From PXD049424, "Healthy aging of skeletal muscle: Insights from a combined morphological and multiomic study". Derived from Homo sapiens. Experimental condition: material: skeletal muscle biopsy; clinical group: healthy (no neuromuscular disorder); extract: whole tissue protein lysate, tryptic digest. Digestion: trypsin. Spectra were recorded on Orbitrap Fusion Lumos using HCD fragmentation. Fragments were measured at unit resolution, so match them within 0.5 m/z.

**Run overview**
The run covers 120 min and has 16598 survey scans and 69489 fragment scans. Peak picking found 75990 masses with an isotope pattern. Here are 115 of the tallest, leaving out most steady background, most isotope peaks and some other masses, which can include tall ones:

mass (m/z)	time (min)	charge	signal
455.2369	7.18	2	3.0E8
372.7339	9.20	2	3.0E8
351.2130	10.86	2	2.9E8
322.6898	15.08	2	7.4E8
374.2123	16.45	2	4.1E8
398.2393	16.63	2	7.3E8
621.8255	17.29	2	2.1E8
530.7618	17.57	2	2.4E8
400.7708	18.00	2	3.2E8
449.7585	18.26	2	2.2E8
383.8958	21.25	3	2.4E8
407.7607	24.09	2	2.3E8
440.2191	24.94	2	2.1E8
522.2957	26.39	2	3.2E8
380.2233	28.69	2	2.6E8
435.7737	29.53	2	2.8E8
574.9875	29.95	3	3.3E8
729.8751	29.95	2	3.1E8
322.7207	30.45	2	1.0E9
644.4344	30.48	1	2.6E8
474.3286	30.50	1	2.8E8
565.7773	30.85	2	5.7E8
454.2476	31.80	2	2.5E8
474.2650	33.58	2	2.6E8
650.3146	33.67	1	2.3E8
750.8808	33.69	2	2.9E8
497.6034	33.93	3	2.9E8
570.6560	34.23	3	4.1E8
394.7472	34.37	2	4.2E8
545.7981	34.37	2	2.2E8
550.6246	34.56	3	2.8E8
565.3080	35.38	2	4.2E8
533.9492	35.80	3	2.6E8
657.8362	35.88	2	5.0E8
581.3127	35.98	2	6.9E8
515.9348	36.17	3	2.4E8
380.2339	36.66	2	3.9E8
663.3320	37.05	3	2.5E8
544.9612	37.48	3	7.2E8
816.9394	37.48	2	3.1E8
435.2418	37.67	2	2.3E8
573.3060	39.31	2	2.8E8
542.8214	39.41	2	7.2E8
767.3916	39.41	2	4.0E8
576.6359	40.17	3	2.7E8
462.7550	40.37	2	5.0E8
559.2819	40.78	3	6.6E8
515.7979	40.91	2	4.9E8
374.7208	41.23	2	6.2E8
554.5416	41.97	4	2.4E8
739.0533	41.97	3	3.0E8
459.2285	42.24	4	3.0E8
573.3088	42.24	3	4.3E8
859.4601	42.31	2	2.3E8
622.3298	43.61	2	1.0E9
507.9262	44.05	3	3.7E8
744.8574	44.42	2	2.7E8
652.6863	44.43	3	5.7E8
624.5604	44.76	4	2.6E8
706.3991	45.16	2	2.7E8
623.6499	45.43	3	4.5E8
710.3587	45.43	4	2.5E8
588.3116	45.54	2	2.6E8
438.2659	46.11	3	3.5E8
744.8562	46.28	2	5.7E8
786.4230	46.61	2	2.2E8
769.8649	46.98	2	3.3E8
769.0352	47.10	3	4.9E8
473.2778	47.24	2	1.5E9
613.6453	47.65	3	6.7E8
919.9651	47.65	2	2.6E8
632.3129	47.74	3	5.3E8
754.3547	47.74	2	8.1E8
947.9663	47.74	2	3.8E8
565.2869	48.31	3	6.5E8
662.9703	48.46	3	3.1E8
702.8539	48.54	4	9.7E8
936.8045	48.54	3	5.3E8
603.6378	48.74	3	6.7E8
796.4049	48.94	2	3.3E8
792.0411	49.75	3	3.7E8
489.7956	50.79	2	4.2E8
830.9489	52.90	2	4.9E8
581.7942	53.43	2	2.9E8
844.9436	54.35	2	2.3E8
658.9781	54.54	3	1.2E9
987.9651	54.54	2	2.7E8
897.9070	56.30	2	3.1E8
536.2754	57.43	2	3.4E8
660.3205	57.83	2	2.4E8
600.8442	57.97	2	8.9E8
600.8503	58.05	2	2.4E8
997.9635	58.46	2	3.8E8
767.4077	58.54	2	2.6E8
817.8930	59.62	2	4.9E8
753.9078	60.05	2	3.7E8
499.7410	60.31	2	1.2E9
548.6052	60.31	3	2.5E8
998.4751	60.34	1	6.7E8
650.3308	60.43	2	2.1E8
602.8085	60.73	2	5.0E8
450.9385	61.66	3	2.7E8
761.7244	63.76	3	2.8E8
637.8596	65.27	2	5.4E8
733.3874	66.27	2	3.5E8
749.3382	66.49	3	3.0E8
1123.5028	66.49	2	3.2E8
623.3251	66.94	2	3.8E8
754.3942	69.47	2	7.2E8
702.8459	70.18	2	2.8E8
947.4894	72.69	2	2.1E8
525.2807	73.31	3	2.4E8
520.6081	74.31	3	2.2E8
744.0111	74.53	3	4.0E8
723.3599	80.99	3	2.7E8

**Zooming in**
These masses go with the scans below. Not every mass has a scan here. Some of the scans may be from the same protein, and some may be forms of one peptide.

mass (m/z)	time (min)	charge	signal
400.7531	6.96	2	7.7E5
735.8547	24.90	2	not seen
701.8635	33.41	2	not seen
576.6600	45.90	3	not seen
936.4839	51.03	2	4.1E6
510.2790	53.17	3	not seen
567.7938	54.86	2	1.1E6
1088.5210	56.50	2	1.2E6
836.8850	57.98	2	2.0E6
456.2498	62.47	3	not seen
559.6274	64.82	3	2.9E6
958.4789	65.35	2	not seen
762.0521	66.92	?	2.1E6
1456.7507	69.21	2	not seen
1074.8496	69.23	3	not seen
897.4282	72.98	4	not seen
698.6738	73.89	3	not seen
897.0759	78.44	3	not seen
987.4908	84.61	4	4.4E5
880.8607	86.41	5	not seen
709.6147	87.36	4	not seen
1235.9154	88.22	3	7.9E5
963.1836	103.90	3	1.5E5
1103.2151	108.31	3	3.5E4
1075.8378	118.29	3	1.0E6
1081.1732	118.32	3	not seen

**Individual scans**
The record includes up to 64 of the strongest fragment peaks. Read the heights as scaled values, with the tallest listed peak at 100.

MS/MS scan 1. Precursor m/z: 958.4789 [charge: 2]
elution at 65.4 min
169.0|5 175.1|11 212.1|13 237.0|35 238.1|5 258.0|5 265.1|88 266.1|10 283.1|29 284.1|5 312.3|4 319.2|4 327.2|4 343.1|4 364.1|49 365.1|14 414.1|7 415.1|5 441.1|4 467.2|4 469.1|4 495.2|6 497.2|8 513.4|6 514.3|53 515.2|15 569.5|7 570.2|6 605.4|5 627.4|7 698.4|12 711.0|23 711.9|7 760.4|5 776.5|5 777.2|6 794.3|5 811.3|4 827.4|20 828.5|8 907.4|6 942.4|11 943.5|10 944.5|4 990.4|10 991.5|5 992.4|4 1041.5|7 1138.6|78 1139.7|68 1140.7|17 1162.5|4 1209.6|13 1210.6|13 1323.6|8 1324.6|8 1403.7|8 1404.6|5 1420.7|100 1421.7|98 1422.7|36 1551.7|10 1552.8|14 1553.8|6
Best candidate: TYVMPN(+0.98)APVDEAIPLER
Certainty: low
Other candidates: TYVMPNAPVDEAIPLER as its M+1 isotope - low
Deamidation and a 13C precursor both add about 1 Da.
From: Endonuclease G, mitochondrial (ENDOG, Q14249)
Interpreted peaks, assuming the first:
| m/z | ion |
|---|---|
| 175.1 | y1+ |
| 237.0 | a2+ |
| 265.1 | b2+ |
| 364.1 | b3+ |
| 365.1 | b3+ iso1 |
| 467.2 | a4+ |
| 495.2 | b4+ |
| 497.2 | y4-NH3+ |
| 514.3 | y4+ |
| 515.2 | y4+ iso1 |
| 605.4 | y11++ |
| 627.4 | y5+ |
| 698.4 | y6+ |
| 760.4 | b7-H2O+ |
| 827.4 | y7+ |
| 828.5 | y7+ iso1 |
| 942.4 | y8+ |
| 1041.5 | y9+ |
| 1138.6 | y10+ |
| 1139.7 | y10+ iso1 |
| 1209.6 | y11+ |
| 1403.7 | y13-H2O+ |
| 1421.7 | y13+ |
| 1422.7 | y13+ iso1 |
| 1552.8 | y14+ |
| 1553.8 | y14+ iso1 |

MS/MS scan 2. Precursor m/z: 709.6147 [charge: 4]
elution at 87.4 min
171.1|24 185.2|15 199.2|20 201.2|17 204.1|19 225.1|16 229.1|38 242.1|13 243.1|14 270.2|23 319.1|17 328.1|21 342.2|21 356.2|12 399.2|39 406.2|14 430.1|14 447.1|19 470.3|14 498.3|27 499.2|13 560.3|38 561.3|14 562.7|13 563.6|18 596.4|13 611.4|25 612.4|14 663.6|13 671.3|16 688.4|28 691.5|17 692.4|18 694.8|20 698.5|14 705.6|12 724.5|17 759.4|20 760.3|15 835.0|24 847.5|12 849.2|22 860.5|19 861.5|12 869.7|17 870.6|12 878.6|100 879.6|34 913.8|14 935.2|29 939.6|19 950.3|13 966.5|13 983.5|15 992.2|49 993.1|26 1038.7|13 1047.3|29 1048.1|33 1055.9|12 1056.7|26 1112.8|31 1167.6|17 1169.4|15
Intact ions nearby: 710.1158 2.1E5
Best candidate: GLVEVIIQNLSEEDKGSYTAQLQDGK as its M+1 isotope
Certainty: fairly high
Other candidates: none in contention
From: Myomesin-3 (MYOM3, Q5VTT5)
Interpreted peaks:
| m/z | ion |
|---|---|
| 171.1 | b2+ |
| 204.1 | y2+ |
| 242.1 | a3+ |
| 270.2 | b3+ |
| 319.1 | y3+ |
| 399.2 | b4+ |
| 430.1 | y4-NH3+ |
| 447.1 | y4+ |
| 470.3 | a5+ |
| 498.3 | b5+ |
| 560.3 | y5+ |
| 561.3 | y5+ iso1 |
| 611.4 | b6+ |
| 671.3 | y6-NH3+ |
| 688.4 | y6+ |
| 724.5 | b7+ |
| 759.4 | y7+ |
| 835.0 | y15++ |
| 860.5 | y8+ |
| 861.5 | y8+ iso1 |
| 878.6 | y16++ |
| 935.2 | y17++ |
| 966.5 | b9+ |
| 992.2 | y18++ |
| 1038.7 | b19++ |
| 1055.9 | y19++ |
| 1112.8 | y20++ |
| 1167.6 | y11+ |
| 1169.4 | y21++ |

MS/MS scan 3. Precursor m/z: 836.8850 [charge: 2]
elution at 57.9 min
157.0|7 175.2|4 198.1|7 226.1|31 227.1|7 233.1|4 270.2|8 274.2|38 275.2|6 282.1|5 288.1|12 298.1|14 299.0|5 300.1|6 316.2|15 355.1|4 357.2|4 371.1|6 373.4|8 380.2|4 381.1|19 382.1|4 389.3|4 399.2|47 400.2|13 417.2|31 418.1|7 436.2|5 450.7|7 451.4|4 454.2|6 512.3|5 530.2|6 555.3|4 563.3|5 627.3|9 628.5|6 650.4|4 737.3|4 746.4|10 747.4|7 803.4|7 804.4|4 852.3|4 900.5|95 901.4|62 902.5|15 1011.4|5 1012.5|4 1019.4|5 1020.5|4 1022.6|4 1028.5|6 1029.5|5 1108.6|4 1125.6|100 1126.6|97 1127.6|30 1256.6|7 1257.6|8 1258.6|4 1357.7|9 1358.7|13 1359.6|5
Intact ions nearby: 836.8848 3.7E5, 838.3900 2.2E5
Best candidate: EWTMPQPGPPYDVR
Certainty: fairly high
Other candidates: none in contention
From: Myomesin-3 (MYOM3, Q5VTT5)
Interpreted peaks:
| m/z | ion |
|---|---|
| 157.0 | y1-H2O+ |
| 175.2 | y1+ |
| 274.2 | y2+ |
| 288.1 | a2+ |
| 298.1 | b2-H2O+ |
| 316.2 | b2+ |
| 371.1 | y3-H2O+ |
| 399.2 | b3-H2O+ |
| 400.2 | b3-H2O+ iso1 |
| 417.2 | b3+ |
| 418.1 | b3+ iso1 |
| 450.7 | y8++ |
| 530.2 | b4-H2O+ |
| 563.3 | y10++ |
| 627.3 | b5-H2O+ |
| 746.4 | y6+ |
| 803.4 | y7+ |
| 804.4 | y7+ iso1 |
| 852.3 | b7-H2O+ |
| 900.5 | y8+ |
| 901.4 | y8+ iso1 |
| 1011.4 | y9-NH3+ |
| 1012.5 | y9-NH3+ iso1 |
| 1028.5 | y9+ |
| 1108.6 | y10-NH3+ |
| 1125.6 | y10+ |
| 1256.6 | y11+ |
| 1357.7 | y12+ |

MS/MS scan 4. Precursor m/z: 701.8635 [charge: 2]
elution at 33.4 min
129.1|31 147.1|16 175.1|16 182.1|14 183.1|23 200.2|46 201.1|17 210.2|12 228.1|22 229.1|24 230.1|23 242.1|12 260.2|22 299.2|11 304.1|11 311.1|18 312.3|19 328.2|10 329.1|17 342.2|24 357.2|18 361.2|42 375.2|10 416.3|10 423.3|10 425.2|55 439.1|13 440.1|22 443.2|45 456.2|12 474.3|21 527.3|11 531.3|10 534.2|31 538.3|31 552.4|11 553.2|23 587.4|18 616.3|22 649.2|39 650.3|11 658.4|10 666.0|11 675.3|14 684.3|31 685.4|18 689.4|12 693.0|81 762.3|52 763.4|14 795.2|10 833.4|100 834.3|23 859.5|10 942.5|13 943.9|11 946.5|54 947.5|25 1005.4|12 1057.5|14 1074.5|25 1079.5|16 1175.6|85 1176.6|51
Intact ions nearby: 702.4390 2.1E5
Best candidate: QVTQLAIDTEER
Certainty: high
Other candidates: none in contention
From: Eukaryotic translation initiation factor 4 gamma 1 (EIF4G1, Q04637)
Interpreted peaks:
| m/z | ion |
|---|---|
| 175.1 | y1+ |
| 200.2 | a2+ |
| 210.2 | b2-H2O+ |
| 228.1 | b2+ |
| 304.1 | y2+ |
| 311.1 | b3-H2O+ |
| 329.1 | b3+ |
| 439.1 | b4-H2O+ |
| 440.1 | b4-NH3+ |
| 534.2 | y4+ |
| 538.3 | y9++ |
| 553.2 | b5-NH3+ |
| 649.2 | y5+ |
| 650.3 | y5+ iso1 |
| 693.0 | precursor-H2O++ |
| 762.3 | y6+ |
| 763.4 | y6+ iso1 |
| 833.4 | y7+ |
| 834.3 | y7+ iso1 |
| 942.5 | a9+ |
| 946.5 | y8+ |
| 947.5 | y8+ iso1 |
| 1057.5 | y9-NH3+ |
| 1074.5 | y9+ |
| 1175.6 | y10+ |
| 1176.6 | y10+ iso1 |

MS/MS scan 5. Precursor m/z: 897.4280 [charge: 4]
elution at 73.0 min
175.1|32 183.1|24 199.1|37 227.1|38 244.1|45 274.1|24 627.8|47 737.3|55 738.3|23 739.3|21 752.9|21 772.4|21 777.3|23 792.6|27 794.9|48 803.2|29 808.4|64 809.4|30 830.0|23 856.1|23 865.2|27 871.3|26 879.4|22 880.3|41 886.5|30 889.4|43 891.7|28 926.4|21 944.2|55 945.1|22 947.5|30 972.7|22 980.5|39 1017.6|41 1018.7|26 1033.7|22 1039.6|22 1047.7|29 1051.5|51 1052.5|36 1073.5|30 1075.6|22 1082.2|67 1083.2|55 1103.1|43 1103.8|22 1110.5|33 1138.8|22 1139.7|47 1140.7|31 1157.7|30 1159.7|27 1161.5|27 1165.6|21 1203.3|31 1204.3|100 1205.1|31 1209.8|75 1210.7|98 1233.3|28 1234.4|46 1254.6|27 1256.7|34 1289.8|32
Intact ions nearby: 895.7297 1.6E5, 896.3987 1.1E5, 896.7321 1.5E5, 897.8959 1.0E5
Best candidate: unassigned

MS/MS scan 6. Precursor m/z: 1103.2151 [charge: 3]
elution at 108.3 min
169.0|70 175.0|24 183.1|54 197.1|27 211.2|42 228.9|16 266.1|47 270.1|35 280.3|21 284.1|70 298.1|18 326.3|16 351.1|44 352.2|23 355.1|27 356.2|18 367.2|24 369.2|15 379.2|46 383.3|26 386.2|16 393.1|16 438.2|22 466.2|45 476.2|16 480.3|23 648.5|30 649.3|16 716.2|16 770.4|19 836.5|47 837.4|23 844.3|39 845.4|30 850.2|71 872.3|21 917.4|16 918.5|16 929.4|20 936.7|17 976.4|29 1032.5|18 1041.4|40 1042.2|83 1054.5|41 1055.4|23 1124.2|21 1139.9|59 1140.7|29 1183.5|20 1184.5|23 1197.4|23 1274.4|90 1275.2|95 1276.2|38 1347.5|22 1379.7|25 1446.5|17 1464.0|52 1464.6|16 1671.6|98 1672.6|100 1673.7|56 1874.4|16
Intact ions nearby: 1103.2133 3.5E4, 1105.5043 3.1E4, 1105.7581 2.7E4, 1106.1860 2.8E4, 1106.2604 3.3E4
Best candidate: ADPVPAPIPGDPVPISIPEVYEHFFFGEDR
Certainty: high
Other candidates: none in contention
From: PGC-1 and ERR-induced regulator in muscle protein 1 (PERM1, Q5SV97)
Interpreted peaks:
| m/z | ion |
|---|---|
| 169.0 | b2-H2O+ |
| 175.0 | y1+ |
| 266.1 | b3-H2O+ |
| 284.1 | b3+ |
| 355.1 | a4+ |
| 383.3 | b4+ |
| 476.2 | y4+ |
| 480.3 | b5+ |
| 648.5 | b7+ |
| 649.3 | b7+ iso1 |
| 770.4 | y6+ |
| 836.5 | y13++ |
| 850.2 | y22+++ |
| 917.4 | y7+ |
| 936.7 | y15++ |
| 1032.5 | y17-H2O++ |
| 1041.4 | y17++ or y28+++ |
| 1054.5 | y8+ |
| 1055.4 | y8+ iso1 |
| 1139.9 | y19++ |
| 1183.5 | y9+ |
| 1197.4 | y20++ |
| 1274.4 | y22++ |
| 1379.7 | y24++ |
| 1671.6 | y13+ |
| 1672.6 | y13+ iso1 |

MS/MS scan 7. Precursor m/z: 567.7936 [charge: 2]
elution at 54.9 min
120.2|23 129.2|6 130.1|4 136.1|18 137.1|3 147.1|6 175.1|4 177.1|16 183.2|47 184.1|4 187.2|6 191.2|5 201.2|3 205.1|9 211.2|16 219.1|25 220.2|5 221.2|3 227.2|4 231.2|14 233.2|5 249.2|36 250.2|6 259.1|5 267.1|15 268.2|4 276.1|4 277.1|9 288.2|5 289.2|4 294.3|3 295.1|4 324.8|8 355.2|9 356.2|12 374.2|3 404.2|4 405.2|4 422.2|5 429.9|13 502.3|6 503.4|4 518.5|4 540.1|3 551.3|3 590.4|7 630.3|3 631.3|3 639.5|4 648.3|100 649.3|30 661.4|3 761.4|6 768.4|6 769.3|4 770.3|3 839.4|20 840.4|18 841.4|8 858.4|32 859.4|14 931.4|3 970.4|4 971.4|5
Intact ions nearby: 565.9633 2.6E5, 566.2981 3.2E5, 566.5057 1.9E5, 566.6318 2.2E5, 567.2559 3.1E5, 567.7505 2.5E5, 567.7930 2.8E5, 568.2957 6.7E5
Best candidate: EFPIPEQFK
Certainty: high
Other candidates: none in contention
From: Adenylyl cyclase-associated protein 2 (CAP2, P40123)
Interpreted peaks:
| m/z | ion |
|---|---|
| 120.2 | F immonium |
| 129.2 | y1-H2O+ |
| 147.1 | y1+ |
| 249.2 | a2+ |
| 259.1 | b2-H2O+ |
| 267.1 | y4-H2O++ |
| 277.1 | b2+ |
| 294.3 | y2+ |
| 324.8 | y5++ |
| 356.2 | b3-H2O+ |
| 374.2 | b3+ |
| 404.2 | y3-H2O+ |
| 405.2 | y3-NH3+ |
| 422.2 | y3+ |
| 429.9 | y7++ |
| 551.3 | y4+ |
| 630.3 | y5-H2O+ |
| 648.3 | y5+ |
| 649.3 | y5+ iso1 |
| 761.4 | y6+ |
| 858.4 | y7+ |
| 859.4 | y7+ iso1 |
| 970.4 | b8-H2O+ |
| 971.4 | b8-NH3+ |

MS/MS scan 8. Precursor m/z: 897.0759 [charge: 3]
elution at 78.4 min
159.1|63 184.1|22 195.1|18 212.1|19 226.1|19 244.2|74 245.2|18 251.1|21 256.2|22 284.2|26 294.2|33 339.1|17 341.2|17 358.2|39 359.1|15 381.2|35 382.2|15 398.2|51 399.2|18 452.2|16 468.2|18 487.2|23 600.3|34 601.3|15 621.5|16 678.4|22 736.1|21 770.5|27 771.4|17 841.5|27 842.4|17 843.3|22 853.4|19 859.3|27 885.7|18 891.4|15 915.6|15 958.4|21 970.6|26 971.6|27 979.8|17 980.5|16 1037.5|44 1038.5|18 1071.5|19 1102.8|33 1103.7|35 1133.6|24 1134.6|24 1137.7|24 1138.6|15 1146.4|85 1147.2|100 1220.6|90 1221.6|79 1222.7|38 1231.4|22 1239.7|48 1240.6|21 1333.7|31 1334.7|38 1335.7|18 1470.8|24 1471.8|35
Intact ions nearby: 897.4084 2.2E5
Best candidate: NPWSMDEN(+0.98)LMHISYEAGILENPK
Certainty: fairly high
Other candidates: none in contention
From: Argininosuccinate synthase (ASS1, P00966)
Interpreted peaks:
| m/z | ion |
|---|---|
| 159.1 | W immonium |
| 184.1 | a2+ |
| 195.1 | b2-NH3+ |
| 212.1 | b2+ |
| 226.1 | y2-H2O+ |
| 244.2 | y2+ |
| 341.2 | y3-NH3+ |
| 358.2 | y3+ |
| 381.2 | b3-NH3+ |
| 398.2 | b3+ |
| 399.2 | b3+ iso1 |
| 468.2 | b4-NH3+ |
| 487.2 | y4+ |
| 600.3 | y5+ |
| 601.3 | y5+ iso1 |
| 736.1 | y13++ |
| 770.5 | y7+ |
| 771.4 | y7+ iso1 |
| 841.5 | y8+ |
| 842.4 | y8+ iso1 |
| 843.3 | b7-NH3+ |
| 859.3 | y22+++ |
| 891.4 | precursor-H2O+++ |
| 915.6 | y16++ |
| 970.6 | y9+ |
| 1037.5 | y18++ |
| 1071.5 | b9-NH3+ |
| 1102.8 | y19++ |
| 1133.6 | y10+ |
| 1137.7 | y20-H2O++ |
| 1146.4 | y20++ |
| 1220.6 | y11+ |
| 1221.6 | y11+ iso1 |
| 1239.7 | y21++ |
| 1333.7 | y12+ |
| 1470.8 | y13+ |

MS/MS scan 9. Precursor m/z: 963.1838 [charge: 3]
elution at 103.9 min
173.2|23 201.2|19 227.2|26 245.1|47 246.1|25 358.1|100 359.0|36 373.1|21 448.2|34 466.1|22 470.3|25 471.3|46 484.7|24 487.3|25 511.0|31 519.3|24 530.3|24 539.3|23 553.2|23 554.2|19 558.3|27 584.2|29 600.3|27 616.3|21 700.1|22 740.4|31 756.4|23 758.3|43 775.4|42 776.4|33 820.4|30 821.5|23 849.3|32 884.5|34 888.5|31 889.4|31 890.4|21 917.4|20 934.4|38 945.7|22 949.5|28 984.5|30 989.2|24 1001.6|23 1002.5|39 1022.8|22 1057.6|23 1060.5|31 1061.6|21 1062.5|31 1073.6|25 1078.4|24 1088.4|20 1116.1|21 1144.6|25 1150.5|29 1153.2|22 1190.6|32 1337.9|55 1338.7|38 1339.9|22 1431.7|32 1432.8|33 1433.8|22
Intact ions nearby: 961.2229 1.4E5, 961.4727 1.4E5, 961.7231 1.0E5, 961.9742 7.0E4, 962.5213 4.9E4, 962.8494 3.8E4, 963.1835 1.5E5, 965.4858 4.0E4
Best candidate: ISTSLNPGNPVNNQIFLQEYVANLLK as its M+1 isotope
Certainty: medium
Other candidates: none in contention
From: Exportin-1 (XPO1, O14980), if the peptide is right
Interpreted peaks:
| m/z | ion |
|---|---|
| 173.2 | a2+ |
| 201.2 | b2+ |
| 373.1 | y3+ |
| 470.3 | y4-NH3+ |
| 487.3 | y4+ |
| 539.3 | y9++ |
| 558.3 | y5+ |
| 616.3 | b6+ |
| 775.4 | b15++ |
| 820.4 | y7+ |
| 849.3 | b16++ |
| 884.5 | b9+ |
| 949.5 | y8+ |
| 1002.5 | y17++ |
| 1062.5 | b11-H2O+ |
| 1190.6 | y10+ |
| 1337.9 | y11+ |

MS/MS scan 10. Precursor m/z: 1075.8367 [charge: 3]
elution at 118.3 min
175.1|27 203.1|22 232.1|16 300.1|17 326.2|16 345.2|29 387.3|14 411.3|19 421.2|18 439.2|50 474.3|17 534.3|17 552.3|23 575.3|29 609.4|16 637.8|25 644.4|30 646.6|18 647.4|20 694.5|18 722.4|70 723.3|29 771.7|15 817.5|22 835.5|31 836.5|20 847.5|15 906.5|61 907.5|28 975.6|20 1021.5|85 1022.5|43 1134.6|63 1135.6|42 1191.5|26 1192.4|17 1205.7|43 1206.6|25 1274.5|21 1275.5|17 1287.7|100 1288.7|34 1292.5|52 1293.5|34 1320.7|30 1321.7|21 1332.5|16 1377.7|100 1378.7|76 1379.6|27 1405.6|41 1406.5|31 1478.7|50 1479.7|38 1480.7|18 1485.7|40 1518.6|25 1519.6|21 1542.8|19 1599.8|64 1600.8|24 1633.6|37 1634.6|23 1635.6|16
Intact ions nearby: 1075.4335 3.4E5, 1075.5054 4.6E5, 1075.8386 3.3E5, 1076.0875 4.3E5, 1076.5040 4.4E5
Best candidate: AMVSDDRGEDDTILDLTGDALDAIFTELGR as its M+1 isotope
Certainty: medium
Other candidates: AMVSDDR(+0.98)GEDDTILDLTGDALDAIFTELGR - very low
Deamidation and a 13C precursor both add about 1 Da.
From: Myomesin-3 (MYOM3, Q5VTT5), if the peptide is right
Interpreted peaks, assuming the first:
| m/z | ion |
|---|---|
| 175.1 | y1+ |
| 203.1 | b2+ |
| 232.1 | y2+ |
| 345.2 | y3+ |
| 474.3 | y4+ |
| 575.3 | y5+ |
| 722.4 | y6+ |
| 723.3 | y6+ iso1 |
| 817.5 | b15++ |
| 835.5 | y7+ |
| 836.5 | y7+ iso1 |
| 906.5 | y8+ |
| 907.5 | y8+ iso1 |
| 1021.5 | y9+ |
| 1022.5 | y9+ iso1 |
| 1134.6 | y10+ |
| 1135.6 | y10+ iso1 |
| 1191.5 | b11+ |
| 1192.4 | b11+ iso1 |
| 1205.7 | y11+ |
| 1206.6 | y11+ iso1 |
| 1274.5 | b12-H2O+ |
| 1292.5 | b12+ |
| 1293.5 | b12+ iso1 |
| 1320.7 | y12+ |
| 1321.7 | y12+ iso1 |
| 1377.7 | y13+ |
| 1378.7 | y13+ iso1 |
| 1405.6 | b13+ |
| 1406.5 | b13+ iso1 |
| 1478.7 | y14+ |
| 1479.7 | y14+ iso1 |
| 1518.6 | b14+ |
| 1519.6 | b14+ iso1 |
| 1633.6 | b15+ |
| 1634.6 | b15+ iso1 |

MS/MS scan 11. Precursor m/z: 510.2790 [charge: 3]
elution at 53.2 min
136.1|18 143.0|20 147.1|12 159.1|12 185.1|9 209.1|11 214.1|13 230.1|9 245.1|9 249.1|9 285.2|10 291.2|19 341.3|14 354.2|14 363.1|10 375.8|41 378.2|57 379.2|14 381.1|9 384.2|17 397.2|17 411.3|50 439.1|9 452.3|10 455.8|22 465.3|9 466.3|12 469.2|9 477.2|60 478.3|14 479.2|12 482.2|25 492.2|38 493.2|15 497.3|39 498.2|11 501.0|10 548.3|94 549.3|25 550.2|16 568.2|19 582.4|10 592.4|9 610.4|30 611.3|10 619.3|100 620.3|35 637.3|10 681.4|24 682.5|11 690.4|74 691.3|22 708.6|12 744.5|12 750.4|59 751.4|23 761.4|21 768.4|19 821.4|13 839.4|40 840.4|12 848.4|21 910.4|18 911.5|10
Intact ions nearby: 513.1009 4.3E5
Best candidate: IPGTGALASAAAAVSGSK
Certainty: fairly high
Other candidates: none in contention
From: Reticulon-2 (RTN2, O75298)
Interpreted peaks:
| m/z | ion |
|---|---|
| 147.1 | y1+ |
| 291.2 | y3+ |
| 375.8 | b9-H2O++ |
| 378.2 | y4+ |
| 379.2 | y4+ iso1 |
| 411.3 | b10-H2O++ |
| 455.8 | b11++ |
| 469.2 | a6+ |
| 477.2 | y5+ |
| 478.3 | y5+ iso1 |
| 497.3 | b6+ |
| 498.2 | b6+ iso1 |
| 548.3 | y6+ |
| 549.3 | y6+ iso1 |
| 582.4 | a7+ |
| 610.4 | b7+ |
| 611.3 | b7+ iso1 |
| 619.3 | y7+ |
| 620.3 | y7+ iso1 |
| 681.4 | b8+ |
| 682.5 | b8+ iso1 |
| 690.4 | y8+ |
| 691.3 | y8+ iso1 |
| 708.6 | y17++ |
| 750.4 | b9-H2O+ |
| 751.4 | b9-H2O+ iso1 |
| 761.4 | y9+ |
| 768.4 | b9+ |
| 839.4 | b10+ |
| 840.4 | b10+ iso1 |
| 848.4 | y10+ |
| 910.4 | b11+ |
| 911.5 | b11+ iso1 |

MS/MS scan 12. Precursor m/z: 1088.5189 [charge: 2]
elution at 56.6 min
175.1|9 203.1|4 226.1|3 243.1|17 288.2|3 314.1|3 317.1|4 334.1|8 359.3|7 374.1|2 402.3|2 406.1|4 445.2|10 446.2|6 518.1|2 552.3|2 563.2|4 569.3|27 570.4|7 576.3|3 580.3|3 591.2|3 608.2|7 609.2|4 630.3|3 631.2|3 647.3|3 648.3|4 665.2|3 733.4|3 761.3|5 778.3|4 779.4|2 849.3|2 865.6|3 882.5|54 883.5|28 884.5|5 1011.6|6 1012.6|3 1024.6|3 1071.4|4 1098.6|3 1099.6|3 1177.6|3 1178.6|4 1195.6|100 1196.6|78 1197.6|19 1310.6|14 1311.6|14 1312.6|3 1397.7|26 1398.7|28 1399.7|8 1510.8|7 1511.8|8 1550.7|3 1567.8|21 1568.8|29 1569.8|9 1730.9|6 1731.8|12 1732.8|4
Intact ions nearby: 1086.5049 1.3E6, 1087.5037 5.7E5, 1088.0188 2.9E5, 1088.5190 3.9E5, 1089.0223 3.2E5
Best candidate: AMNQYGLSDPSEPSEPIALR as its M+1 isotope
Certainty: fairly high
Other candidates: none in contention
From: Myomesin-3 (MYOM3, Q5VTT5)
Interpreted peaks:
| m/z | ion |
|---|---|
| 175.1 | y1+ or a2+ |
| 203.1 | b2+ |
| 288.2 | y2+ |
| 317.1 | b3+ |
| 359.3 | y3+ |
| 445.2 | b4+ |
| 552.3 | y5-NH3+ |
| 569.3 | y5+ |
| 570.4 | y5+ iso1 |
| 580.3 | a5+ |
| 591.2 | b5-NH3+ |
| 608.2 | b5+ |
| 648.3 | b6-NH3+ |
| 665.2 | b6+ |
| 761.3 | b7-NH3+ |
| 778.3 | b7+ |
| 779.4 | b7+ iso1 |
| 882.5 | y8+ |
| 883.5 | y8+ iso1 |
| 1011.6 | y9+ |
| 1012.6 | y9+ iso1 |
| 1098.6 | y10+ |
| 1177.6 | y11-H2O+ |
| 1178.6 | y11-NH3+ |
| 1195.6 | y11+ |
| 1196.6 | y11+ iso1 |
| 1310.6 | y12+ |
| 1311.6 | y12+ iso1 |
| 1397.7 | y13+ |
| 1398.7 | y13+ iso1 |
| 1510.8 | y14+ |
| 1511.8 | y14+ iso1 |
| 1550.7 | y15-NH3+ |
| 1567.8 | y15+ |
| 1730.9 | y16+ |

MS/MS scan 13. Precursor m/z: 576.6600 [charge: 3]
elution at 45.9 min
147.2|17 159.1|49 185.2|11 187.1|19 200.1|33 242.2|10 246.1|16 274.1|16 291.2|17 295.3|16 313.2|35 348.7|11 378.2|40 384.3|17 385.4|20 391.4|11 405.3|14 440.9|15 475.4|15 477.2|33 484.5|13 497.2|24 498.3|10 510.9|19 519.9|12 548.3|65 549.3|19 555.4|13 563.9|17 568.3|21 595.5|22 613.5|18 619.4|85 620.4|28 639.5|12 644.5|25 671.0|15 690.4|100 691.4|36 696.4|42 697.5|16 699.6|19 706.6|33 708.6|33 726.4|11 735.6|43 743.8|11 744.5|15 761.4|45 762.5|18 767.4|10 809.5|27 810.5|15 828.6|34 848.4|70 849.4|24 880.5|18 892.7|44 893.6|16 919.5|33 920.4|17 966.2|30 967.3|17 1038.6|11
Against scan 11, this peptide measures about 199.14 Da heavier. Recurring here: that scan's y4+, y5+, y6+, y7+, y8+, y9+, y10+ and y17++. Moved by the same mass, divided by the ion's charge: scan 11's b6+ to 696.4 (b8+ here), b7+ to 809.5 (b9+ here), b8+ to 880.5 (b10+ here), b10+ to 1038.6 (b12+ here), b11++ to 555.4 (b13++ here).
Best candidate: AKIPGTGALASAAAAVSGSK
Certainty: high
Other candidates: none in contention
From: Reticulon-2 (RTN2, O75298)
Interpreted peaks:
| m/z | ion |
|---|---|
| 147.2 | y1+ |
| 200.1 | b2+ |
| 274.1 | y3-NH3+ |
| 291.2 | y3+ |
| 295.3 | b3-H2O+ |
| 313.2 | b3+ |
| 348.7 | b8++ |
| 378.2 | y4+ |
| 405.3 | b9++ |
| 440.9 | b10++ |
| 475.4 | b11-H2O++ |
| 477.2 | y5+ |
| 484.5 | b11++ |
| 510.9 | b12-H2O++ |
| 519.9 | b12++ |
| 548.3 | y6+ |
| 549.3 | y6+ iso1 |
| 555.4 | b13++ |
| 568.3 | b6+ |
| 619.4 | y7+ |
| 620.4 | y7+ iso1 |
| 690.4 | y8+ |
| 691.4 | y8+ iso1 |
| 696.4 | b8+ |
| 697.5 | b8+ iso1 |
| 699.6 | y17-H2O++ |
| 708.6 | y17++ |
| 761.4 | y9+ |
| 762.5 | y9+ iso1 |
| 809.5 | b9+ |
| 810.5 | b9+ iso1 |
| 848.4 | y10+ |
| 849.4 | y10+ iso1 |
| 880.5 | b10+ |
| 919.5 | y11+ |
| 920.4 | y11+ iso1 |
| 1038.6 | b12+ |

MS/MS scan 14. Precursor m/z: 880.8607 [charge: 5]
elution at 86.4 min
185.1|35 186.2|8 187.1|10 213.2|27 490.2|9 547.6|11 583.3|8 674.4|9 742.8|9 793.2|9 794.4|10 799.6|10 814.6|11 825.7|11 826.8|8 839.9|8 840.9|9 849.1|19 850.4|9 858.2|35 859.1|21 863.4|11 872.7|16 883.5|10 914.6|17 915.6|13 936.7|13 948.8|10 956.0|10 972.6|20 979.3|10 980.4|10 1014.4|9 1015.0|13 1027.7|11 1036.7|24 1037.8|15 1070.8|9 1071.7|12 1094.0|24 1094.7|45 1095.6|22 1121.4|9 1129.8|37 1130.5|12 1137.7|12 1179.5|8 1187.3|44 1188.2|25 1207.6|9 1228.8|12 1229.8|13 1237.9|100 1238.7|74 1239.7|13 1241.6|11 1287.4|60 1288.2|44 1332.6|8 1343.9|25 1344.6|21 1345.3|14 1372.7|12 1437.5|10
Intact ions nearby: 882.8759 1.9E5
Best candidate: VILKEPGLEDLGTYSVIVTDADEDISASHTLTEEELEKLK
Certainty: fairly high
Other candidates: none in contention
From: Myomesin-3 (MYOM3, Q5VTT5)
Interpreted peaks:
| m/z | ion |
|---|---|
| 185.1 | a2+ |
| 213.2 | b2+ |
| 490.2 | b9++ |
| 583.3 | b5+ |
| 814.6 | y14++ |
| 825.7 | y22+++ |
| 850.4 | b8+ |
| 858.2 | b16++ or y15++ |
| 914.6 | b17++ or y16++ |
| 1036.7 | y18++ |
| 1094.0 | y19++ |
| 1094.7 | b10+ |
| 1095.6 | b10+ iso1 |
| 1129.8 | y20++ |
| 1179.5 | a11+ |
| 1187.3 | y21++ |
| 1207.6 | b11+ |
| 1228.8 | y22-H2O++ |
| 1229.8 | b23++ |
| 1237.9 | y22++ |
| 1287.4 | b24++ or y23++ |
| 1332.6 | y11+ |
| 1343.9 | y24++ or b25++ |

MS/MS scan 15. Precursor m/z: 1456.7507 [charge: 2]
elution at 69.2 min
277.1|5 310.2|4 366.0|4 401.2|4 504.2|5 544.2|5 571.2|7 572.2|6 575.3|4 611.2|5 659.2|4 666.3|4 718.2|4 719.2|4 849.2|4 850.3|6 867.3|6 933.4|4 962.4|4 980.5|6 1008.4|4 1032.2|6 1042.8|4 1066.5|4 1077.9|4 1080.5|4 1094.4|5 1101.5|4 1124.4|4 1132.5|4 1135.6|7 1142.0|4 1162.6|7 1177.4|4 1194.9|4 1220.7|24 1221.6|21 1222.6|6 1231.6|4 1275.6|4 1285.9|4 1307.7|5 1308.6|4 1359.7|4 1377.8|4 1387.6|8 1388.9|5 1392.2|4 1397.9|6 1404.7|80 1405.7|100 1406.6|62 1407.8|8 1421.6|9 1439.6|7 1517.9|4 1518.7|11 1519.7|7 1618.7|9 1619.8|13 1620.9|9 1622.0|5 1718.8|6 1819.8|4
Best candidate: ITISTDAFEDTVTIPSPPTN(+0.98)VHASEIR
Certainty: fairly high
Other candidates: none in contention
From: Myomesin-3 (MYOM3, Q5VTT5)
Interpreted peaks:
| m/z | ion |
|---|---|
| 310.2 | b3-H2O+ |
| 504.2 | y4+ |
| 575.3 | y5+ |
| 1124.4 | y10+ |
| 1221.6 | y11+ |
| 1222.6 | y11+ iso1 |
| 1275.6 | b12-H2O+ |
| 1387.6 | y13-H2O+ |
| 1405.7 | y13+ |
| 1406.6 | y13+ iso1 |
| 1518.7 | y14+ |
| 1519.7 | y14+ iso1 |
| 1619.8 | y15+ |
| 1620.9 | y15+ iso1 |
| 1819.8 | y17+ |

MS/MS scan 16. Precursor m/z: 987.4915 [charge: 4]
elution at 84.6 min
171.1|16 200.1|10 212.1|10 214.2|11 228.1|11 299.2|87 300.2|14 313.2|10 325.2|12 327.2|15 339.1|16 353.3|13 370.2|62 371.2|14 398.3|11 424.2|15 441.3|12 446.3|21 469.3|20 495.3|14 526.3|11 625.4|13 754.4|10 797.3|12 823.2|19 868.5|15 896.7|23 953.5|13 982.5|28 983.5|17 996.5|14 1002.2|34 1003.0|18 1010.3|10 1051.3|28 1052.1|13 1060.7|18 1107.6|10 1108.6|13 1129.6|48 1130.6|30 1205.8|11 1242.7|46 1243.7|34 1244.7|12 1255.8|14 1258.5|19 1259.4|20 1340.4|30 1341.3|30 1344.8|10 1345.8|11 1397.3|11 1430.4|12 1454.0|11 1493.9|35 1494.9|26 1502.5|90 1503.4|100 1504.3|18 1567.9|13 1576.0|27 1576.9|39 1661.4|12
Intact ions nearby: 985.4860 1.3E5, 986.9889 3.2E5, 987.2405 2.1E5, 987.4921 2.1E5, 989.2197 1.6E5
Best candidate: GLQAVGVGIFPNLGLVNHDCWPNCTVIFNNGNHEAVK
Certainty: high
Other candidates: none in contention
From: Histone-lysine N-methyltransferase SMYD1 (SMYD1, Q8NB12)
Interpreted peaks:
| m/z | ion |
|---|---|
| 171.1 | b2+ |
| 228.1 | y2-H2O+ |
| 299.2 | b3+ |
| 313.2 | b7++ |
| 353.3 | b4-NH3+ |
| 370.2 | b4+ |
| 371.2 | b4+ iso1 |
| 398.3 | b9++ |
| 441.3 | a5+ |
| 446.3 | y4+ |
| 469.3 | b5+ |
| 526.3 | b6+ |
| 625.4 | b7+ |
| 754.4 | y7+ |
| 868.5 | y8+ |
| 982.5 | y9+ |
| 983.5 | y9+ iso1 |
| 1129.6 | y10+ |
| 1130.6 | y10+ iso1 |
| 1242.7 | y11+ |
| 1243.7 | y11+ iso1 |
| 1341.3 | y24++ |
| 1503.4 | y27++ |
| 1567.9 | y28-H2O++ |
| 1576.9 | y28++ |

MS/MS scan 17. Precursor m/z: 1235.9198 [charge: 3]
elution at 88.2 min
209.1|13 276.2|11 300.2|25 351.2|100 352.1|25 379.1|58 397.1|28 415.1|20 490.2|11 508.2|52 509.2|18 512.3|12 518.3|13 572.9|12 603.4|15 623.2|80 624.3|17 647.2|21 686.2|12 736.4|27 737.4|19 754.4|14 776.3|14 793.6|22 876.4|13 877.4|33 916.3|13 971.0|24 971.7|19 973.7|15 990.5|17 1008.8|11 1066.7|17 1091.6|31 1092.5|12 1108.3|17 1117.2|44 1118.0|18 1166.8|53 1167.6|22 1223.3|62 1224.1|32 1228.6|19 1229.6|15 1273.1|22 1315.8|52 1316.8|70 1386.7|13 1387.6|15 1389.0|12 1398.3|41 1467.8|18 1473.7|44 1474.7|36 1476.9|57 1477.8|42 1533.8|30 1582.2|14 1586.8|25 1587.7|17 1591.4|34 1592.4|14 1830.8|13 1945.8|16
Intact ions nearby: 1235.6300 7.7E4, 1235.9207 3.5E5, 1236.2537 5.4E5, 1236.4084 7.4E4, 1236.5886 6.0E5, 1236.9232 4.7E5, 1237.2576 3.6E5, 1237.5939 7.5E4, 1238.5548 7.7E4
Best candidate: EPGLEDLGTYSVIVTDADEDISASHTLTEEELEK
Certainty: high
Other candidates: none in contention
From: Myomesin-3 (MYOM3, Q5VTT5)
Interpreted peaks:
| m/z | ion |
|---|---|
| 209.1 | b2-H2O+ |
| 276.2 | y2+ |
| 379.1 | b4-H2O+ |
| 397.1 | b4+ |
| 508.2 | b5-H2O+ |
| 509.2 | b5-H2O+ iso1 |
| 518.3 | y4+ |
| 623.2 | b6-H2O+ |
| 624.3 | b6-H2O+ iso1 |
| 647.2 | y5+ |
| 736.4 | b7-H2O+ |
| 754.4 | b7+ |
| 776.3 | y6+ |
| 877.4 | y7+ |
| 973.7 | y17++ |
| 990.5 | y8+ |
| 1008.8 | y18++ |
| 1066.7 | y19++ |
| 1091.6 | y9+ |
| 1092.5 | y9+ iso1 |
| 1117.2 | b21++ or y20++ |
| 1166.8 | y21++ |
| 1223.3 | y22++ |
| 1228.6 | y10+ |
| 1229.6 | y10+ iso1 |
| 1273.1 | y23++ |
| 1315.8 | y11+ |
| 1386.7 | y12+ |
| 1467.8 | y27-H2O++ |
| 1473.7 | y13+ |
| 1474.7 | y13+ iso1 |
| 1476.9 | y27++ |
| 1582.2 | y29-NH3++ or y29-H2O++ |
| 1586.8 | y14+ |
| 1587.7 | y14+ iso1 |
| 1830.8 | y16+ |
| 1945.8 | y17+ |

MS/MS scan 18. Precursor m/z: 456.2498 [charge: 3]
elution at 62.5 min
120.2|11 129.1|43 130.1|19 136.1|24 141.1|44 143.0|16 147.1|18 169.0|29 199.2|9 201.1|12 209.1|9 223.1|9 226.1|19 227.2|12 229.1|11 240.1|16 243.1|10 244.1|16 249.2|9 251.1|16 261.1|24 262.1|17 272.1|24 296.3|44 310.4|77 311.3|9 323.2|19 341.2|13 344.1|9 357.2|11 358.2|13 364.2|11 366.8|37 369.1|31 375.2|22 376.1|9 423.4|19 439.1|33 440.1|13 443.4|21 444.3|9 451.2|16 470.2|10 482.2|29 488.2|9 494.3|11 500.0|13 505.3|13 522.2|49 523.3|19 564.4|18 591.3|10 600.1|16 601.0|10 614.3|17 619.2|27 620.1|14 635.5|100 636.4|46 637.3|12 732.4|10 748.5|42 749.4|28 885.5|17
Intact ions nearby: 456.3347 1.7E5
Best candidate: PAAELHLIFNNK
Certainty: fairly high
Other candidates: none in contention
From: Myomesin-3 (MYOM3, Q5VTT5)
Interpreted peaks:
| m/z | ion |
|---|---|
| 129.1 | y1-H2O+ |
| 141.1 | a2+ |
| 147.1 | y1+ |
| 169.0 | b2+ |
| 240.1 | b3+ |
| 243.1 | y2-H2O+ |
| 244.1 | y2-NH3+ |
| 261.1 | y2+ |
| 310.4 | b6++ |
| 341.2 | a4+ |
| 357.2 | y3-H2O+ |
| 366.8 | b7++ |
| 369.1 | b4+ |
| 375.2 | y3+ |
| 423.4 | b8++ |
| 443.4 | y7++ |
| 482.2 | b5+ |
| 500.0 | y8++ |
| 522.2 | y4+ |
| 523.3 | y4+ iso1 |
| 564.4 | y9++ |
| 619.2 | b6+ |
| 620.1 | b6+ iso1 |
| 635.5 | y11++ or y5+ |
| 732.4 | b7+ |
| 748.5 | y6+ |
| 885.5 | y7+ |

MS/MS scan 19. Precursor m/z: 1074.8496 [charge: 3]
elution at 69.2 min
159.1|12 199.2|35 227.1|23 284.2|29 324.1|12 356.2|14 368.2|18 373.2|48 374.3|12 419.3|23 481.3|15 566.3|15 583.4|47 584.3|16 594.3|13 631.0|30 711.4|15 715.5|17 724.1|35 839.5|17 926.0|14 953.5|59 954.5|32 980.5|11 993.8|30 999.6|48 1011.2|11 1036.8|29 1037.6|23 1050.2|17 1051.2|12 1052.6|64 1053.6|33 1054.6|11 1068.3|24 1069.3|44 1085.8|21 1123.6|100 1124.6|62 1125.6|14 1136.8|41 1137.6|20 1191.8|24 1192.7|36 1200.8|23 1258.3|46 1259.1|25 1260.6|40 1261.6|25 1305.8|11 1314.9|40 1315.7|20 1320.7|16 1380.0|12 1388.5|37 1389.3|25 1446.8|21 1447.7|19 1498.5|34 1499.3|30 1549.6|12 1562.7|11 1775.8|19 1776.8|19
Best candidate: ILGYFLDQ(+0.98)HDSEELDWHAVNQQPIPTR
Certainty: low
Other candidates: ILGYFLDQHDSEELDWHAVN(+0.98)QQPIPTR - very low
The site of the modification is ambiguous.
From: Myomesin-3 (MYOM3, Q5VTT5), if the peptide is right
Interpreted peaks, assuming the first:
| m/z | ion |
|---|---|
| 159.1 | W immonium |
| 199.2 | a2+ |
| 227.1 | b2+ |
| 284.2 | b3+ |
| 356.2 | y3-NH3+ or y6++ |
| 373.2 | y3+ |
| 374.3 | y3+ iso1 |
| 419.3 | a4+ |
| 566.3 | y5-NH3+ or a5+ |
| 583.4 | y5+ |
| 584.3 | y5+ iso1 |
| 594.3 | b5+ |
| 631.0 | y11++ |
| 711.4 | y6+ |
| 724.1 | y12++ |
| 839.5 | y7+ |
| 953.5 | y8+ |
| 954.5 | y8+ iso1 |
| 980.5 | y24+++ |
| 999.6 | y25+++ |
| 1052.6 | y9+ |
| 1053.6 | y9+ iso1 |
| 1068.3 | y18++ |
| 1085.8 | b18++ |
| 1123.6 | y10+ |
| 1124.6 | y10+ iso1 |
| 1136.8 | y19++ |
| 1192.7 | b20++ |
| 1258.3 | y21++ |
| 1260.6 | y11+ |
| 1261.6 | y11+ iso1 |
| 1314.9 | y22++ |
| 1320.7 | b22++ |
| 1388.5 | y23++ |
| 1446.8 | y12+ |
| 1447.7 | y12+ iso1 |
| 1498.5 | y25++ |

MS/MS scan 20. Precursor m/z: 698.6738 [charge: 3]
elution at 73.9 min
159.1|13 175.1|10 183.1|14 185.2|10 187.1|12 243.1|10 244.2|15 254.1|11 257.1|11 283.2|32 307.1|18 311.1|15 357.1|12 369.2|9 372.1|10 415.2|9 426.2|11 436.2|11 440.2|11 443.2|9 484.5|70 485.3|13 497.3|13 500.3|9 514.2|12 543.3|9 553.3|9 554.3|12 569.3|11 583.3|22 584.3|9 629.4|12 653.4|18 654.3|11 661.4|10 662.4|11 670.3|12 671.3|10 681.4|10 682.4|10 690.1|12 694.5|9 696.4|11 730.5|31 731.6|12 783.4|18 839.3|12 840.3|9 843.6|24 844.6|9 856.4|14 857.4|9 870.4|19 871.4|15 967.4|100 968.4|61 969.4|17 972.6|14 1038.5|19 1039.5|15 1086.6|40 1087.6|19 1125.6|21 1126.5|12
Best candidate: AANWAGVGELSAPSSLFEC(+57.02)K
Certainty: high
Other candidates: none in contention
From: Myomesin-3 (MYOM3, Q5VTT5)
Interpreted peaks:
| m/z | ion |
|---|---|
| 159.1 | W immonium |
| 257.1 | b3+ |
| 307.1 | y2+ |
| 415.2 | a4+ |
| 426.2 | b4-NH3+ |
| 436.2 | y3+ |
| 443.2 | b4+ |
| 484.5 | y8++ |
| 497.3 | b5-NH3+ |
| 514.2 | b5+ |
| 553.3 | b6-H2O+ |
| 554.3 | b6-NH3+ or y10-H2O++ |
| 583.3 | y4+ |
| 584.3 | y4+ iso1 |
| 670.3 | b7+ |
| 696.4 | y5+ |
| 783.4 | y6+ |
| 839.3 | b9-NH3+ |
| 856.4 | b9+ |
| 857.4 | b9+ iso1 |
| 870.4 | y7+ |
| 967.4 | y8+ |
| 968.4 | y8+ iso1 |
| 1038.5 | y9+ |
| 1039.5 | y9+ iso1 |
| 1125.6 | y10+ |
| 1126.5 | y10+ iso1 |

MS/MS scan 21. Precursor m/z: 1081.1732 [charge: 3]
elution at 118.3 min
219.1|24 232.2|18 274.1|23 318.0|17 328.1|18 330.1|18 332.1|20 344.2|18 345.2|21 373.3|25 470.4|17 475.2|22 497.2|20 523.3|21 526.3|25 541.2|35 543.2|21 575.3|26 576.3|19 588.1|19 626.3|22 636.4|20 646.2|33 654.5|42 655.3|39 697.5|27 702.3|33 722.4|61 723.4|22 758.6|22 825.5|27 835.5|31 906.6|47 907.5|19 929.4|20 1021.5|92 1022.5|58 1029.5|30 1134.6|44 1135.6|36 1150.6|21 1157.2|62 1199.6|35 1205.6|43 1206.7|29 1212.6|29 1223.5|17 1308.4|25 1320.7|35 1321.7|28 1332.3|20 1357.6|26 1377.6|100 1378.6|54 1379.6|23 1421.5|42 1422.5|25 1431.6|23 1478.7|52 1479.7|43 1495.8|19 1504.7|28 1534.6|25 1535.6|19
Best candidate: AM(+15.99)VSDDR(+0.98)GEDDTILDLTGDALDAIFTELGR
Certainty: low
Other candidates: AM(+15.99)VSDDRGEDDTILDLTGDALDAIFTELGR as its M+1 isotope - very low
Deamidation and a 13C precursor both add about 1 Da.
From: Myomesin-3 (MYOM3, Q5VTT5), if the peptide is right
Interpreted peaks, assuming the first:
| m/z | ion |
|---|---|
| 219.1 | b2+ |
| 232.2 | y2+ |
| 318.0 | b3+ or b6++ |
| 328.1 | y3-NH3+ |
| 345.2 | y3+ |
| 575.3 | y5+ |
| 722.4 | y6+ |
| 723.4 | y6+ iso1 |
| 835.5 | y7+ |
| 906.6 | y8+ |
| 907.5 | y8+ iso1 |
| 1021.5 | y9+ |
| 1022.5 | y9+ iso1 |
| 1134.6 | y10+ |
| 1135.6 | y10+ iso1 |
| 1205.6 | y11+ |
| 1206.7 | y11+ iso1 |
| 1320.7 | y12+ |
| 1321.7 | y12+ iso1 |
| 1377.6 | y13+ |
| 1378.6 | y13+ iso1 |
| 1478.7 | y14+ |
| 1479.7 | y14+ iso1 |
| 1534.6 | b29++ |

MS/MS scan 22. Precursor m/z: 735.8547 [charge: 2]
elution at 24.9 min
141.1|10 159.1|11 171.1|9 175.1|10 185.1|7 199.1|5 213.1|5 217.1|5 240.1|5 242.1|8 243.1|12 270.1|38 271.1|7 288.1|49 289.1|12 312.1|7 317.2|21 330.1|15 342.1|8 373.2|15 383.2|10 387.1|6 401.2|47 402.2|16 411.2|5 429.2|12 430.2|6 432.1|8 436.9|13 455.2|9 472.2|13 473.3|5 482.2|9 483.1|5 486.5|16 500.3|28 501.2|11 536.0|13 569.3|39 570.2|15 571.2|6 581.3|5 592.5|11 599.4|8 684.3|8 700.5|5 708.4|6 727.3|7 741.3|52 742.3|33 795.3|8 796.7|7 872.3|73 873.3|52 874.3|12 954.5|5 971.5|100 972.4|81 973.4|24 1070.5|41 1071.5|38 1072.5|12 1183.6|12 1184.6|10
Best candidate: ASELVVMGDHDAAR
Certainty: high
Other candidates: none in contention
From: Myomesin-3 (MYOM3, Q5VTT5)
Interpreted peaks:
| m/z | ion |
|---|---|
| 141.1 | b2-H2O+ |
| 159.1 | b2+ |
| 175.1 | y1+ |
| 270.1 | b3-H2O+ |
| 288.1 | b3+ |
| 317.2 | y3+ |
| 373.2 | a4+ |
| 383.2 | b4-H2O+ |
| 401.2 | b4+ |
| 402.2 | b4+ iso1 |
| 432.1 | y4+ |
| 436.9 | y8++ |
| 472.2 | a5+ |
| 482.2 | b5-H2O+ |
| 486.5 | y9++ |
| 500.3 | b5+ |
| 501.2 | b5+ iso1 |
| 536.0 | y10++ |
| 569.3 | y5+ |
| 570.2 | y5+ iso1 |
| 581.3 | b6-H2O+ |
| 592.5 | y11++ |
| 599.4 | b6+ |
| 684.3 | y6+ |
| 700.5 | y13++ |
| 741.3 | y7+ |
| 742.3 | y7+ iso1 |
| 872.3 | y8+ |
| 873.3 | y8+ iso1 |
| 954.5 | y9-NH3+ |
| 971.5 | y9+ |
| 1070.5 | y10+ |
| 1183.6 | y11+ |
| 1184.6 | y11+ iso1 |

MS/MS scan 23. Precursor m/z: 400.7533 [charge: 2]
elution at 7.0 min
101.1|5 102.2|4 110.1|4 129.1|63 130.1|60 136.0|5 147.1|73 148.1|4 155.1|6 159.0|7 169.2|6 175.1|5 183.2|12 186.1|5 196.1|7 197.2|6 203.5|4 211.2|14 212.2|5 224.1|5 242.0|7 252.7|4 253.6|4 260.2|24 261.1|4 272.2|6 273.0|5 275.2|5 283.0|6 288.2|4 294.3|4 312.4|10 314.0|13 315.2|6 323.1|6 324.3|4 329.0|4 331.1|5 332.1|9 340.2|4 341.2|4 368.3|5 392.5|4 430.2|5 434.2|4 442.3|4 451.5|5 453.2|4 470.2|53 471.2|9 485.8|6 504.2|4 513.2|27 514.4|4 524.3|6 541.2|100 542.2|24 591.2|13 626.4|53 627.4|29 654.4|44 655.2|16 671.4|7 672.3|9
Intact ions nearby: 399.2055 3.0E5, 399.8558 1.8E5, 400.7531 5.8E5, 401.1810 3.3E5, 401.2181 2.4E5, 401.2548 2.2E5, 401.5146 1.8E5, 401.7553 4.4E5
Best candidate: ERIAALK
Certainty: low
Other candidates: QGKGVALK - very low
The evidence is split between these peptides.
Interpreted peaks, assuming the first:
| m/z | ion |
|---|---|
| 129.1 | y1-H2O+ |
| 147.1 | y1+ |
| 260.2 | y2+ |
| 331.1 | y3+ |
| 453.2 | b4-NH3+ |
| 470.2 | b4+ |
| 471.2 | b4+ iso1 |
| 513.2 | a5+ |
| 524.3 | b5-NH3+ |
| 541.2 | b5+ |
| 542.2 | b5+ iso1 |
| 654.4 | b6+ |
| 655.2 | b6+ iso1 |
| 671.4 | y6+ |

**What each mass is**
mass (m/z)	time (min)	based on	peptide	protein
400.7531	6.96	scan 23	ERIAALK (uncertain)	-
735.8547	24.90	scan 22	ASELVVMGDHDAAR	MYOM3
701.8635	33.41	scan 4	QVTQLAIDTEER	EIF4G1
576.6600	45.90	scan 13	AKIPGTGALASAAAAVSGSK	RTN2
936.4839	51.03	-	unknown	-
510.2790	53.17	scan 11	IPGTGALASAAAAVSGSK	RTN2
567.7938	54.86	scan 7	EFPIPEQFK	CAP2
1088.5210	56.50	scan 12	AMNQYGLSDPSEPSEPIALR as its M+1 isotope	MYOM3
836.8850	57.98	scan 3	EWTMPQPGPPYDVR	MYOM3
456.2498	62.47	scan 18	PAAELHLIFNNK	MYOM3
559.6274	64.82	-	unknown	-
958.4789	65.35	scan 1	TYVMPN(+0.98)APVDEAIPLER (uncertain)	ENDOG
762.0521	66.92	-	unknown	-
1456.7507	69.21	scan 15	ITISTDAFEDTVTIPSPPTN(+0.98)VHASEIR	MYOM3
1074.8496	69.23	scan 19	ILGYFLDQ(+0.98)HDSEELDWHAVNQQPIPTR (only a guess)	MYOM3, if the peptide is right
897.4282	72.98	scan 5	unknown	-
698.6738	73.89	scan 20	AANWAGVGELSAPSSLFEC(+57.02)K	MYOM3
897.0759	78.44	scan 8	NPWSMDEN(+0.98)LMHISYEAGILENPK	ASS1
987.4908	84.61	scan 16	GLQAVGVGIFPNLGLVNHDCWPNCTVIFNNGNHEAVK	SMYD1
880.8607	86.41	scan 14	VILKEPGLEDLGTYSVIVTDADEDISASHTLTEEELEKLK	MYOM3
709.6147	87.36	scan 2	GLVEVIIQNLSEEDKGSYTAQLQDGK as its M+1 isotope	MYOM3
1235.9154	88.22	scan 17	EPGLEDLGTYSVIVTDADEDISASHTLTEEELEK	MYOM3
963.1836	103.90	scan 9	ISTSLNPGNPVNNQIFLQEYVANLLK as its M+1 isotope (uncertain)	XPO1, if the peptide is right
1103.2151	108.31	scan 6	ADPVPAPIPGDPVPISIPEVYEHFFFGEDR	PERM1
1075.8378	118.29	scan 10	AMVSDDRGEDDTILDLTGDALDAIFTELGR as its M+1 isotope (uncertain)	MYOM3, if the peptide is right
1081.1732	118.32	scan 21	AM(+15.99)VSDDR(+0.98)GEDDTILDLTGDALDAIFTELGR (only a guess)	MYOM3, if the peptide is right

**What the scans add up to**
- Scans 2, 3, 12, 14, 15, 17, 18, 20 and 22: 9 peptides of Myomesin-3 (MYOM3, Q5VTT5). These scans cover residues 461-474, 487-513, 577-596, 776-809, 956-995, 1033-1044 and 1061-1086 of its 1437 residues. Scans 10, 19 and 21 may belong here too.
- Scans 11 and 13: 2 peptides of Reticulon-2 (RTN2, O75298). These scans cover residues 522-541 of its 545 residues.